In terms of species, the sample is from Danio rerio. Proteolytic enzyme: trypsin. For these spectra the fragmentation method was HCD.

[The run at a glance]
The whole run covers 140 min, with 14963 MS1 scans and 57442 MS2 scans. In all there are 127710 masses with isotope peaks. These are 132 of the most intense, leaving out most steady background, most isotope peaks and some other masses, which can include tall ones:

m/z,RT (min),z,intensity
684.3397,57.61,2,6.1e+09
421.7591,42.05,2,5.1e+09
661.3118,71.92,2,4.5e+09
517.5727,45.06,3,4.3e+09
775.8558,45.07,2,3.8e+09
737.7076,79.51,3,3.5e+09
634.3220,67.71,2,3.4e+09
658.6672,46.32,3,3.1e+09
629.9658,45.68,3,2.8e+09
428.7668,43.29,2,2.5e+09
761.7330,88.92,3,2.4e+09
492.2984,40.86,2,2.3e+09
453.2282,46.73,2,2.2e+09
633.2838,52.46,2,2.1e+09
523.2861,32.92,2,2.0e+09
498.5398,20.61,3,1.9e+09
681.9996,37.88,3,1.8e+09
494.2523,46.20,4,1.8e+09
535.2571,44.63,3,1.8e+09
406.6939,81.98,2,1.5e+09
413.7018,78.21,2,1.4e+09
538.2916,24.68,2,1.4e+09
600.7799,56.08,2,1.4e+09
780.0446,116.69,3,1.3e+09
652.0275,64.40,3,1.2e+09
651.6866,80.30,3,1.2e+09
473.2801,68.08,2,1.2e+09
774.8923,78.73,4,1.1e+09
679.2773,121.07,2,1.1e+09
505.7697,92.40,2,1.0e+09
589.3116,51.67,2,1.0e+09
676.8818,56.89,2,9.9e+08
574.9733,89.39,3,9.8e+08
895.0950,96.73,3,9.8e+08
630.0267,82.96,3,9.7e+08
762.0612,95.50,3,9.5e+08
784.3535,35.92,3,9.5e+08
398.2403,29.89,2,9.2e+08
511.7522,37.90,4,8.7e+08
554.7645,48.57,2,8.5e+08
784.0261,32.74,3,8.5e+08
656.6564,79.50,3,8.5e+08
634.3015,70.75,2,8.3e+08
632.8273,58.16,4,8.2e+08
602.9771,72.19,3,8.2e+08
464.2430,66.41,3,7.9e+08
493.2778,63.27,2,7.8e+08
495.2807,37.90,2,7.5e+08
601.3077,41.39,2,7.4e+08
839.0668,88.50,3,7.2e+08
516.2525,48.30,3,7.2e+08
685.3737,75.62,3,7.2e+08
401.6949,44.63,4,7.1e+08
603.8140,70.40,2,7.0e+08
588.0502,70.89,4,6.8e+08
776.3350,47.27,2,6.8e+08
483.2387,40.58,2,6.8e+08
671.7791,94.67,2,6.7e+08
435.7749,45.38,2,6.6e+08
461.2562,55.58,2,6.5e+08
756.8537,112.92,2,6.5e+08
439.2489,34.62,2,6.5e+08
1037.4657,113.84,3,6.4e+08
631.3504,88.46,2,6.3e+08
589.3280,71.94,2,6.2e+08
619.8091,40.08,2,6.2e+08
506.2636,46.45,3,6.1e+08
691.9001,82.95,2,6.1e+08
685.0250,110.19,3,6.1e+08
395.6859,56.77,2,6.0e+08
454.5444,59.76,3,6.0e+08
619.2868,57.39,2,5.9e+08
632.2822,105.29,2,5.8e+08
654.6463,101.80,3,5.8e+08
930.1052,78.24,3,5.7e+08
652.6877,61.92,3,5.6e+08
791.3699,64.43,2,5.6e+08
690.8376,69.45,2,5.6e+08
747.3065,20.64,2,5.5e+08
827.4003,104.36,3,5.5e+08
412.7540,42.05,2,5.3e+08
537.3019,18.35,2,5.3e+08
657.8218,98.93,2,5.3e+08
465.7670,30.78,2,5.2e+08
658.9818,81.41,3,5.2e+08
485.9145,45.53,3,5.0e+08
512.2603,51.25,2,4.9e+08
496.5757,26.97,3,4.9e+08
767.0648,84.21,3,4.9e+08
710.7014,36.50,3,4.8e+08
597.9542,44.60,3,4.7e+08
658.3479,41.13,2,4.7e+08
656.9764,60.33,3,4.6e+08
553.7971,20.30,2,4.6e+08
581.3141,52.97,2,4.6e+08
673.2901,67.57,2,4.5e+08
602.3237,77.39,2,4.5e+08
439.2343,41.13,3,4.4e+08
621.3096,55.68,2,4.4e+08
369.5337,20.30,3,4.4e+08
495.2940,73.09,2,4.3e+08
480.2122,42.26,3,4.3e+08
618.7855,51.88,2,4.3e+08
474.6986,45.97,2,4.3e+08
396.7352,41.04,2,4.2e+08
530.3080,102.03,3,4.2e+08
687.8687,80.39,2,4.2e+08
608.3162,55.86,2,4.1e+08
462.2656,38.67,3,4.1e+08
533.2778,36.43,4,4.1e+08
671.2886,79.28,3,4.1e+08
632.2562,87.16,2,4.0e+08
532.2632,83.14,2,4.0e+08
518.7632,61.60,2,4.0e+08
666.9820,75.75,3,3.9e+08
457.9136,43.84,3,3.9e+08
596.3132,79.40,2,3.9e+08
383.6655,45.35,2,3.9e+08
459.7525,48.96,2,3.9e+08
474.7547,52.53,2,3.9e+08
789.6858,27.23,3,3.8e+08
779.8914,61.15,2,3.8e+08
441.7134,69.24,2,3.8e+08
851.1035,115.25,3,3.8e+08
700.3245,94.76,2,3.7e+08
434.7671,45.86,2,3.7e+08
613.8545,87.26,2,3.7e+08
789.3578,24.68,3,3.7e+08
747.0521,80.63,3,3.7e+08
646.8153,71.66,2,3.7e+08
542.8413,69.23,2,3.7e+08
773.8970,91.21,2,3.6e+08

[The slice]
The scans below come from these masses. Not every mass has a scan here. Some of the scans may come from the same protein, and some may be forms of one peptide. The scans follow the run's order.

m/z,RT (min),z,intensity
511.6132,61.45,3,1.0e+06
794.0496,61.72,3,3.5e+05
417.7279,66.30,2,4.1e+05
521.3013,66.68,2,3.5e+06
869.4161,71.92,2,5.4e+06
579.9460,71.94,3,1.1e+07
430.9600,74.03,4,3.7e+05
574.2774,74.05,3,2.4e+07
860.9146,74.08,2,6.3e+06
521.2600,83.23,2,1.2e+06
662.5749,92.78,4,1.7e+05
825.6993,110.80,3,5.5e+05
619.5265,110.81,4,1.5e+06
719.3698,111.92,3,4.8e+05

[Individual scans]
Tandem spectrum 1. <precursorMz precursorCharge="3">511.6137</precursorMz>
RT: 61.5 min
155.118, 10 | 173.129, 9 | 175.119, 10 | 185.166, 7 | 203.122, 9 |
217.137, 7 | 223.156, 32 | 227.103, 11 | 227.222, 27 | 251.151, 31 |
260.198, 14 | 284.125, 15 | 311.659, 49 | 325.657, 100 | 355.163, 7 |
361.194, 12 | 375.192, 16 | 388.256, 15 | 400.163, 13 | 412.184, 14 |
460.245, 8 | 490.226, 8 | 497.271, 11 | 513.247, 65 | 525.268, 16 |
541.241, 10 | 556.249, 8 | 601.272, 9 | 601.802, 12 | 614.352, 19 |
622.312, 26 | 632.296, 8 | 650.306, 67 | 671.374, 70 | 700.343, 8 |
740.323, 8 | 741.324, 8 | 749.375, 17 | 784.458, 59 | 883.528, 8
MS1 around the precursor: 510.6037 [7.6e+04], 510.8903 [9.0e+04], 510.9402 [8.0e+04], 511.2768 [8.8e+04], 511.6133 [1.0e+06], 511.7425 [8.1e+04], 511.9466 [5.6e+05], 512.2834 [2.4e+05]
What each peak is: 260.198 = y2+ +LK; 388.256 = y4+ +GA; 614.352 = y6+ +PE; 671.374 = y7+ +G; 784.458 = y8+ +I; 883.528 = y9+ +V; 251.151 = b2+ +HI; 513.247 = b4+ +FD; 650.306 = b5+ +H; 325.657 = b5++; 749.375 = b6+ +V; 375.192 = b6++; 460.245 = b8++ +IG; 601.802 = b11++ +PEG; 632.296 = b5-H2O+; 223.156 = a2+; 622.312 = a5+; 227.103 = internal PE; 284.125 = internal GPE; 355.163 = internal PEGA; 400.163 = internal FDH
Possible peptides:
1. HIFDHVIGPEGALK (99%)
Protein: ATP-binding cassette sub-family C member 3 isoform X1 (abcc3, A0A8M3AXY3)

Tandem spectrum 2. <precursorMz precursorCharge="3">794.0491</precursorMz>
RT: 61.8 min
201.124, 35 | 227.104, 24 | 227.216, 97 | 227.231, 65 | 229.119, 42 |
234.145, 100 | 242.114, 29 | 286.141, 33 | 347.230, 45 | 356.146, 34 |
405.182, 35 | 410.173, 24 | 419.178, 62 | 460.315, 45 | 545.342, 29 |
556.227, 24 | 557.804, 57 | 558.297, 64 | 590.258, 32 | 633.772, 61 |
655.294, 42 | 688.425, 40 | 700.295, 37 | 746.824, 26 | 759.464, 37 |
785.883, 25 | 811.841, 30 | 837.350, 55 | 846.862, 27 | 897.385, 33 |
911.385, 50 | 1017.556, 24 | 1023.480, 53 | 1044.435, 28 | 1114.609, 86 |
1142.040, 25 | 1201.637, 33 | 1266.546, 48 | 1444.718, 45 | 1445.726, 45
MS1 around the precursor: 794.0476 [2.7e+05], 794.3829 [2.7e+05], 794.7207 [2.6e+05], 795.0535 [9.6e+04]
What each peak is: 234.145 = y2+ +SK; 347.230 = y3+ +L; 460.315 = y4+ +L; 688.425 = y6+ +EV; 759.464 = y7+ +A; 1017.556 = y9+ +EE; 1114.609 = y10+ +P; 557.804 = y10++; 1201.637 = y11+ +S; 1444.718 = y13+ +NE; 1142.040 = y22++; 242.114 = b3+ +PGS; 700.295 = b8+; 837.350 = b9+ +H; 419.178 = b9++; 590.258 = b12++ +VNE; 1266.546 = b13+ +S; 633.772 = b13++; 746.824 = b15++ +PE; 846.862 = b17++ +EA; 911.385 = b18++ +E; 410.173 = b9-H2O++; 201.124 = internal LS; 227.104 = internal PE; 229.119 = internal EV; 356.146 = internal PEE; 556.227 = internal PEEAE; 655.294 = internal PEEAEV; 1445.726 = y13+ M+1
Possible peptides:
1. PGSGAESNHVNESPEEAEVLLSK (99%)
Protein: ATP-binding cassette sub-family C member 3 isoform X1 (abcc3, A0A8M3AXY3)

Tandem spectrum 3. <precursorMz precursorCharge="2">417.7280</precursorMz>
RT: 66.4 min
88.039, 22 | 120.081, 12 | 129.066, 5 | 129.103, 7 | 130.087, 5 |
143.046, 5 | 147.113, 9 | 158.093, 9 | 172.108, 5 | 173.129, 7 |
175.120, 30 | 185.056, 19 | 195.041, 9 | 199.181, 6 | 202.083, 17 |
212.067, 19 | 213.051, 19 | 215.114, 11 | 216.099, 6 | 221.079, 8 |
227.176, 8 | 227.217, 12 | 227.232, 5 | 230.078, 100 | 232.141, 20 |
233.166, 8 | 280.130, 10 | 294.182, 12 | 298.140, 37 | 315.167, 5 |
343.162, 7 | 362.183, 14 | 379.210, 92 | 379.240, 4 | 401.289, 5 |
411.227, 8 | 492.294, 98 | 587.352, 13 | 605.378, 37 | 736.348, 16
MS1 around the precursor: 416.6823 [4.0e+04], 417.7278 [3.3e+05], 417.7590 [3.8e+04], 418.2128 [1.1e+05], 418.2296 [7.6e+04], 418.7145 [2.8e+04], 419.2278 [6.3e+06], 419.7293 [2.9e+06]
What each peak is: 175.120 = y1+ +R; 232.141 = y2+ +G; 379.210 = y3+ +F; 492.294 = y4+ +L; 605.378 = y5+ +I; 230.078 = b2+ +DN; 343.162 = b3+ +I; 158.093 = y1-NH3+; 215.114 = y2-NH3+; 362.183 = y3-NH3+; 212.067 = b2-H2O+; 213.051 = b2-NH3+; 88.039 = a1+; 202.083 = a2+; 315.167 = a3+; 199.181 = internal IL-CO; 227.176 = internal IL; 120.081 = imm F
Possible peptides:
1. DNILFGR (99%)
Protein: ATP-binding cassette sub-family C member 3 isoform X1 (abcc3, A0A8M3AXY3)

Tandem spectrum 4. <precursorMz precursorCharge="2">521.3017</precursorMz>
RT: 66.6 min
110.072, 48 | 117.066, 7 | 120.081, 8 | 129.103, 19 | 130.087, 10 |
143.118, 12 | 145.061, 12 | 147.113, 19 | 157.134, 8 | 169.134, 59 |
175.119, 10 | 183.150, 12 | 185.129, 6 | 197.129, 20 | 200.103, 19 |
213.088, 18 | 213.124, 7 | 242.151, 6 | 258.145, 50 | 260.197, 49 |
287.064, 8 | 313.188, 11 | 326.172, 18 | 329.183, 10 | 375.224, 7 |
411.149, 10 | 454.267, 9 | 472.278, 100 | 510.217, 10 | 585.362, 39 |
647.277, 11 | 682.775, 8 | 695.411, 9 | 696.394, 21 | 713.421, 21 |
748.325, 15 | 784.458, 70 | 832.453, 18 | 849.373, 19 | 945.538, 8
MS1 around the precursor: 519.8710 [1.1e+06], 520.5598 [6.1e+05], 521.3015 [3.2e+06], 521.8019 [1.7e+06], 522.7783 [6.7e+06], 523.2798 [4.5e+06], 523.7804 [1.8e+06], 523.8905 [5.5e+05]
What each peak is: 147.113 = y1+ +K; 260.197 = y2+ +L; 375.224 = y3+ +D; 472.278 = y4+ +P; 585.362 = y5+ +L; 713.421 = y6+ +Q; 784.458 = y7+ +A; 145.061 = b2+ +SG; 258.145 = b3+ +L; 329.183 = b4+ +A; 129.103 = y1-H2O+; 130.087 = y1-NH3+; 454.267 = y4-H2O+; 695.411 = y6-H2O+; 696.394 = y6-NH3+; 117.066 = a2+; 157.134 = internal LA-CO; 185.129 = internal LA; 200.103 = internal AQ; 213.088 = internal PD; 242.151 = internal QL; 313.188 = internal LAQ; 326.172 = internal LPD
Possible peptides:
1. SGLAQLPDLK (99%)
Protein: Translocase of outer mitochondrial membrane 20 (tomm20a, A0AB40ED33)

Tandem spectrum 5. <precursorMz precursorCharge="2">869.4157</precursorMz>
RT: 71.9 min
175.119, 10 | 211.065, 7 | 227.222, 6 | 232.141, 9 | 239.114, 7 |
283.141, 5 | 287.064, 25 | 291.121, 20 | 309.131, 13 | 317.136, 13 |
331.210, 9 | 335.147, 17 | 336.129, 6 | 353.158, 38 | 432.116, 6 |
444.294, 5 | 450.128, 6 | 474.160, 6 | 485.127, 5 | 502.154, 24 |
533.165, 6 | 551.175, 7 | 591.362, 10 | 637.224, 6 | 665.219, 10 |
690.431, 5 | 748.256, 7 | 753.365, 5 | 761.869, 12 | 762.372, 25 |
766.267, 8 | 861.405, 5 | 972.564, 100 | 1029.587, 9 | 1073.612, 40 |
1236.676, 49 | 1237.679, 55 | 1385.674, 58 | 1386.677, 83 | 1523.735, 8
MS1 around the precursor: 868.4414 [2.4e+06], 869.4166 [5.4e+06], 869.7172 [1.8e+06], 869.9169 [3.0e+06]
What each peak is: 175.119 = y1+ +R; 232.141 = y2+ +G; 331.210 = y3+ +V; 444.294 = y4+ +I; 591.362 = y5+ +F; 690.431 = y6+ +V; 972.564 = y9+ +PNA; 1073.612 = y10+ +T; 1236.676 = y11+ +Y; 1385.674 = y12+ +C[+45.9877]; 761.869 = y13++ +H; 353.158 = b3+ +NTH; 502.154 = b4+ +C[+45.9877]; 665.219 = b5+ +Y; 766.267 = b6+ +T; 335.147 = b3-H2O+; 336.129 = b3-NH3+; 485.127 = b4-NH3+; 748.256 = b6-H2O+; 474.160 = a4+; 637.224 = a5+; 239.114 = internal TH; 283.141 = internal PNA; 287.064 = internal HC[+45.9877]; 450.128 = internal HC[+45.9877]Y; 551.175 = internal THC[+45.9877]Y; 1237.679 = y11+ M+1; 1386.677 = y12+ M+1
Possible peptides:
1. NTHC[+45.9877]YTPNAVFIVGR (90%)
Protein: a variant or close relative of L-rhamnose-binding lectin ELEL-1-like (si:dkeyp-98a7.7, A0AC58IHW5)

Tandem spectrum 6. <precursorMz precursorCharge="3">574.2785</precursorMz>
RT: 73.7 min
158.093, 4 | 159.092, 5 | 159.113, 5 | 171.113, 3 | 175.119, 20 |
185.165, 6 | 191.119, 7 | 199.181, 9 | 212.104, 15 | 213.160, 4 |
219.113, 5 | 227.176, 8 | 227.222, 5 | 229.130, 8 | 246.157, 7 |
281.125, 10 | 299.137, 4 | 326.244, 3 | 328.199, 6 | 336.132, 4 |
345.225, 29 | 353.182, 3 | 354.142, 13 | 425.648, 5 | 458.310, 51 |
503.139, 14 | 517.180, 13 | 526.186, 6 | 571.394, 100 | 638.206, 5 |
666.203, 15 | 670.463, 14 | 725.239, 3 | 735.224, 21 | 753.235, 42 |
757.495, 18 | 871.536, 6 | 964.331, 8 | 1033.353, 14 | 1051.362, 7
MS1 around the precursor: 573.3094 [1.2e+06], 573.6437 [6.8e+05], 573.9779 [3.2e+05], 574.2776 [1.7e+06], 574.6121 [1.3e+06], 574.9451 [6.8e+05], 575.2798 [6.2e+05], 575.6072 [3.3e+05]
What each peak is: 175.119 = y1+ +R; 246.157 = y2+ +A; 345.225 = y3+ +V; 458.310 = y4+ +I; 571.394 = y5+ +L; 670.463 = y6+ +V; 757.495 = y7+ +S; 871.536 = y8+ +N; 354.142 = b3+ +DTH; 503.139 = b4+ +C[+45.9877]; 666.203 = b5+ +Y; 753.235 = b6+ +S; 425.648 = b7++ +P; 964.331 = b8+ +N; 1051.362 = b9+ +S; 526.186 = b9++; 158.093 = y1-NH3+; 229.130 = y2-NH3+; 328.199 = y3-NH3+; 336.132 = b3-H2O+; 735.224 = b6-H2O+; 1033.353 = b9-H2O+; 517.180 = b9-H2O++; 638.206 = a5+; 725.239 = a6+; 171.113 = internal VA; 185.165 = internal VL-CO; 199.181 = internal LI-CO; 212.104 = internal PN; 213.160 = internal VL; 227.176 = internal LI; 281.125 = internal SPN-H2O; 299.137 = internal SPN; 326.244 = internal VLI
Possible peptides:
1. DTHC[+45.9877]YSPNSVLIVAR (90%)
Protein: a variant or close relative of L-rhamnose-binding lectin ELEL-1-like (si:dkeyp-98a7.7, A0AC58IHW5)

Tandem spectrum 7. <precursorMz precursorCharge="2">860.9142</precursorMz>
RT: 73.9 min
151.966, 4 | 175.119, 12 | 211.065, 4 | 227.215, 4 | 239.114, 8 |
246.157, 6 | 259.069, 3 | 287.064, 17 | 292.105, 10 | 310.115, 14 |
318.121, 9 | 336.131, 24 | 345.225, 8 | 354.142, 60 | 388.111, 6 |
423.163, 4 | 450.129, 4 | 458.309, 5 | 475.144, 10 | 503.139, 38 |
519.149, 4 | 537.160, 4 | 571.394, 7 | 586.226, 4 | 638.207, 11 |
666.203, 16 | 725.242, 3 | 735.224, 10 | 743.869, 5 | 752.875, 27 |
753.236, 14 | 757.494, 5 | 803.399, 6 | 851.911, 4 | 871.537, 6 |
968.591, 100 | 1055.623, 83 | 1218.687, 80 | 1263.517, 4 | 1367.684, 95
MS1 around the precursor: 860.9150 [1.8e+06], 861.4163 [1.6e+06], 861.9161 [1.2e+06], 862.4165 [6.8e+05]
Same neutral mass as scan 6, in a different charge state and at about the same time. Recurring here: scan 6's b6+, y1+, y2+, y3+, y4+, y5+, y7+ and y8+.
What each peak is: 175.119 = y1+ +R; 246.157 = y2+ +A; 345.225 = y3+ +V; 458.309 = y4+ +I; 571.394 = y5+ +L; 757.494 = y7+ +SV; 871.537 = y8+ +N; 968.591 = y9+ +P; 1055.623 = y10+ +S; 1218.687 = y11+ +Y; 1367.684 = y12+ +C[+45.9877]; 752.875 = y13++ +H; 803.399 = y14++ +T; 354.142 = b3+ +DTH; 503.139 = b4+ +C[+45.9877]; 666.203 = b5+ +Y; 753.236 = b6+ +S; 1263.517 = b11+; 743.869 = y13-H2O++; 336.131 = b3-H2O+; 735.224 = b6-H2O+; 475.144 = a4+; 638.207 = a5+; 725.242 = a6+; 851.911 = precursor-H2O++; 239.114 = internal TH; 259.069 = internal HC[+45.9877]-CO; 287.064 = internal HC[+45.9877]; 388.111 = internal THC[+45.9877]; 450.129 = internal HC[+45.9877]Y; 537.160 = internal HC[+45.9877]YS
Possible peptides:
1. DTHC[+45.9877]YSPNSVLIVAR (90%)
Protein: a variant or close relative of L-rhamnose-binding lectin ELEL-1-like (si:dkeyp-98a7.7, A0AC58IHW5)

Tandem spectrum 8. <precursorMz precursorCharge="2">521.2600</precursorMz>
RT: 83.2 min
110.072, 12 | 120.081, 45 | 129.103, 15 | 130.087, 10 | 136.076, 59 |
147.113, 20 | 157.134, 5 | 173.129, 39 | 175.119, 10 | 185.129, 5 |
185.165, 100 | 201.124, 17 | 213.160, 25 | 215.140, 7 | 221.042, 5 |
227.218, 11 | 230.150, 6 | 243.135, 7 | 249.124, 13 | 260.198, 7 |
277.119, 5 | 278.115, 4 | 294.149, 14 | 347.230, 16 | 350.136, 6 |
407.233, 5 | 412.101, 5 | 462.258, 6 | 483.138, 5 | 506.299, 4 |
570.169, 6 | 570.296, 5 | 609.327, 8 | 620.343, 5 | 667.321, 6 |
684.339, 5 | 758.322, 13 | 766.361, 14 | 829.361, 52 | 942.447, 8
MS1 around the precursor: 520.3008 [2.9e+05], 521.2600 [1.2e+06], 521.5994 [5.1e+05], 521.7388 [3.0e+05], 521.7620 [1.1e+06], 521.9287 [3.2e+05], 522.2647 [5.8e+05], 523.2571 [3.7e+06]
What each peak is: 147.113 = y1+ +K; 260.198 = y2+ +L; 347.230 = y3+ +S; 462.258 = y4+ +D; 609.327 = y5+ +F; 758.322 = y6+ +C[+45.9877]; 829.361 = y7+ +A; 942.447 = y8+ +I; 213.160 = b2+ +VI; 129.103 = y1-H2O+; 130.087 = y1-NH3+; 185.165 = a2+; 157.134 = internal IA-CO; 173.129 = internal SL-CO; 185.129 = internal IA; 201.124 = internal SL; 221.042 = internal AC[+45.9877]; 350.136 = internal FDS; 412.101 = internal C[+45.9877]FD; 483.138 = internal AC[+45.9877]FD; 120.081 = imm F
Possible peptides:
1. VIAC[+45.9877]FDSLK (90%)
Protein: Muscleblind-like protein 1 isoform 2 (mbnl1, A0A8M1NE31)

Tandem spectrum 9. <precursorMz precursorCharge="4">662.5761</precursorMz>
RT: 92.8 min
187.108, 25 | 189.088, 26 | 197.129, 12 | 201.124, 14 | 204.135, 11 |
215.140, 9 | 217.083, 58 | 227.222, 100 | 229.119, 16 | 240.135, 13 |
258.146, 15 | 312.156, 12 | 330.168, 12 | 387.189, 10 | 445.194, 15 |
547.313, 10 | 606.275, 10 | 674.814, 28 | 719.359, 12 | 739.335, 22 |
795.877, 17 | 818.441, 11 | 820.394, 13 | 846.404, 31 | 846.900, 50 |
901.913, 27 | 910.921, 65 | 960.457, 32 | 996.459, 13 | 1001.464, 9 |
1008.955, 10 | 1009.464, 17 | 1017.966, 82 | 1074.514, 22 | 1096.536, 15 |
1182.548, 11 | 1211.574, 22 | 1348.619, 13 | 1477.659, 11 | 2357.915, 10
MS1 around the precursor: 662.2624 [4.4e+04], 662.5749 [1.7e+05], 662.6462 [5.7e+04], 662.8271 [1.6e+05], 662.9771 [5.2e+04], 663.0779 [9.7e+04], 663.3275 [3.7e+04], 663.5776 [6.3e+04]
What each peak is: 547.313 = y5+; 818.441 = y7+ +RD; 1096.536 = y9+ +YD; 1211.574 = y10+ +D; 606.275 = y10++; 1348.619 = y11+ +H; 674.814 = y11++; 1477.659 = y12+ +E; 739.335 = y12++; 795.877 = y13++ +I; 846.404 = y14++ +T; 910.921 = y15++ +E; 960.457 = y16++ +V; 1017.966 = y17++ +D; 1074.514 = y18++ +I; 1182.548 = y20++ +SE; 258.146 = y2-H2O+; 901.913 = y15-H2O++; 1008.955 = y17-H2O++; 1009.464 = y17-NH3++; 189.088 = internal SE-CO; 197.129 = internal TI-H2O; 201.124 = internal LS; 215.140 = internal TI; 217.083 = internal SE; 229.119 = internal ID; 312.156 = internal LSE-H2O; 330.168 = internal LSE; 387.189 = internal GLSE; 445.194 = internal SEID; 846.900 = y14++ M+1
Possible peptides:
1. LGLSEIDVETIEHDYDRDGLTEK (99%)
Protein: Receptor-interacting protein 1 (ripk1l, Q0MSH9)

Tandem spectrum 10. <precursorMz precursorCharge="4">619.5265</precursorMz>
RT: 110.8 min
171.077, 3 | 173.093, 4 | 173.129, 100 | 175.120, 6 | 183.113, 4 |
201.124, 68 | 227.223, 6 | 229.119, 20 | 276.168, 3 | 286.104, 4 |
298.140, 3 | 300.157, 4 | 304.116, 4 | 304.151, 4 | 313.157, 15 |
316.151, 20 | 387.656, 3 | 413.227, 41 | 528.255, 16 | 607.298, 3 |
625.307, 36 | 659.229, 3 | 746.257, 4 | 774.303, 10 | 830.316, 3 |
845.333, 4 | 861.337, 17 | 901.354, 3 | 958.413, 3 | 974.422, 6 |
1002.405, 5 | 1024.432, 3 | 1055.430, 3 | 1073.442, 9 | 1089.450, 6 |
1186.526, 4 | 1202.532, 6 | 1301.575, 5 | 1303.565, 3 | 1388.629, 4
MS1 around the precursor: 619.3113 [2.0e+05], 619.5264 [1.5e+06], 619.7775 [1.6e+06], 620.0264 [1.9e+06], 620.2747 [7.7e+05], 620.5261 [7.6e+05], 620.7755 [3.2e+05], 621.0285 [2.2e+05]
What each peak is: 175.120 = y1+ +R; 276.168 = y2+ +T; 413.227 = y3+ +H; 528.255 = y4+ +D; 625.307 = y5+ +P; 313.157 = y5++; 774.303 = y6+ +C[+45.9877]; 387.656 = y6++; 861.337 = y7+ +S; 974.422 = y8+ +L; 1089.450 = y9+ +D; 1202.532 = y10+ +L; 1388.629 = y12+ +SV; 201.124 = b2+ +SI; 316.151 = b3+ +D; 607.298 = y5-H2O+; 304.151 = y5-H2O++; 183.113 = b2-H2O+; 298.140 = b3-H2O+; 173.129 = a2+; 173.093 = internal AT; 229.119 = internal ID; 300.157 = internal DIA
Possible peptides:
1. SIDIATAC[+45.9877]EHSVLDLSC[+45.9877]PDHTR (90%)
Protein: a variant or close relative of L-rhamnose-binding lectin ELEL-1-like (si:dkeyp-98a7.7, A0AC58IHW5)

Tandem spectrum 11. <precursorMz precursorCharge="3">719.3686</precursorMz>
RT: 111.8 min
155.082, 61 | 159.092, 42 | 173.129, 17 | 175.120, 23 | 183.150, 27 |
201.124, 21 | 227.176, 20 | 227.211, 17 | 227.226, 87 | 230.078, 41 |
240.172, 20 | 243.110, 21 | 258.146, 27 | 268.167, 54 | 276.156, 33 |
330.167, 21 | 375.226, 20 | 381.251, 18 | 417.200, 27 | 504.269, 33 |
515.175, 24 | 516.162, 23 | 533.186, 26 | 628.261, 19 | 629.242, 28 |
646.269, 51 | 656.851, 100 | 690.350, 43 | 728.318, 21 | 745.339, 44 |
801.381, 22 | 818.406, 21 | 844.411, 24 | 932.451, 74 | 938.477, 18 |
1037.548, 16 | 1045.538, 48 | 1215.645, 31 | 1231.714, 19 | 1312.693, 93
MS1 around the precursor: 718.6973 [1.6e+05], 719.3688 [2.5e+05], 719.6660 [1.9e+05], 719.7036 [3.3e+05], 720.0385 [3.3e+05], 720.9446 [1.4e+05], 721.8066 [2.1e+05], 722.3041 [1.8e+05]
What each peak is: 276.156 = y2+ +EK; 375.226 = y3+ +V; 504.269 = y4+ +E; 690.350 = y5+ +W; 818.406 = y6+ +Q; 932.451 = y7+ +N; 1045.538 = y8+ +L; 1215.645 = y10+ +GL; 1312.693 = y11+ +P; 656.851 = y11++; 230.078 = b2+ +ND; 533.186 = b5+ +SSE; 646.269 = b6+ +L; 745.339 = b7+ +V; 844.411 = b8+ +V; 258.146 = y2-H2O+; 801.381 = y6-NH3+; 515.175 = b5-H2O+; 516.162 = b5-NH3+; 628.261 = b6-H2O+; 629.242 = b6-NH3+; 728.318 = b7-NH3+; 155.082 = internal PG; 227.176 = internal LL; 243.110 = internal NQ; 268.167 = internal PGL; 330.167 = internal SEL; 381.251 = internal PGLL; 417.200 = internal SSEL; 159.092 = imm W
Possible peptides:
1. NDSSELVVPGLLNQWEVEK (99%)
Protein: ATP-binding cassette sub-family C member 3 isoform X1 (abcc3, A0A8M3AXY3)

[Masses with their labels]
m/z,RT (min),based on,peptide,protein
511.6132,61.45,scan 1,HIFDHVIGPEGALK,abcc3
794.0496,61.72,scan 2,PGSGAESNHVNESPEEAEVLLSK,abcc3
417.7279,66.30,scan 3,DNILFGR,abcc3
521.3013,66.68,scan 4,SGLAQLPDLK,tomm20a
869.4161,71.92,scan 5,NTHC[+45.9877]YTPNAVFIVGR,a variant or close relative of si:dkeyp-98a7.7
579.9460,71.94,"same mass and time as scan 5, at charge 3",NTHC[+45.9877]YTPNAVFIVGR,a variant or close relative of si:dkeyp-98a7.7
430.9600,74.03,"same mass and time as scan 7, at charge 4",DTHC[+45.9877]YSPNSVLIVAR,a variant or close relative of si:dkeyp-98a7.7
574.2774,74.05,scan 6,DTHC[+45.9877]YSPNSVLIVAR,a variant or close relative of si:dkeyp-98a7.7
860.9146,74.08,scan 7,DTHC[+45.9877]YSPNSVLIVAR,a variant or close relative of si:dkeyp-98a7.7
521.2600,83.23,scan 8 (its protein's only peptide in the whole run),VIAC[+45.9877]FDSLK,mbnl1 (rests on one peptide)
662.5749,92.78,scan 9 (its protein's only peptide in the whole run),LGLSEIDVETIEHDYDRDGLTEK,ripk1l (rests on one peptide)
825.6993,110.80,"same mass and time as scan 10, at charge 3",SIDIATAC[+45.9877]EHSVLDLSC[+45.9877]PDHTR,a variant or close relative of si:dkeyp-98a7.7
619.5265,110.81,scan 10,SIDIATAC[+45.9877]EHSVLDLSC[+45.9877]PDHTR,a variant or close relative of si:dkeyp-98a7.7
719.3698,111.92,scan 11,NDSSELVVPGLLNQWEVEK,abcc3

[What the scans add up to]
- Scans 1, 2, 3 and 11: 4 peptides of ATP-binding cassette sub-family C member 3 isoform X1 (abcc3, A0A8M3AXY3). These scans cover residues 242-260, 280-302, 720-726 and 801-814 of its 1540 residues.
- Scans 5, 6, 7 and 10: 3 peptides of L-rhamnose-binding lectin ELEL-1-like (si:dkeyp-98a7.7, A0AC58IHW5) or of its close relatives.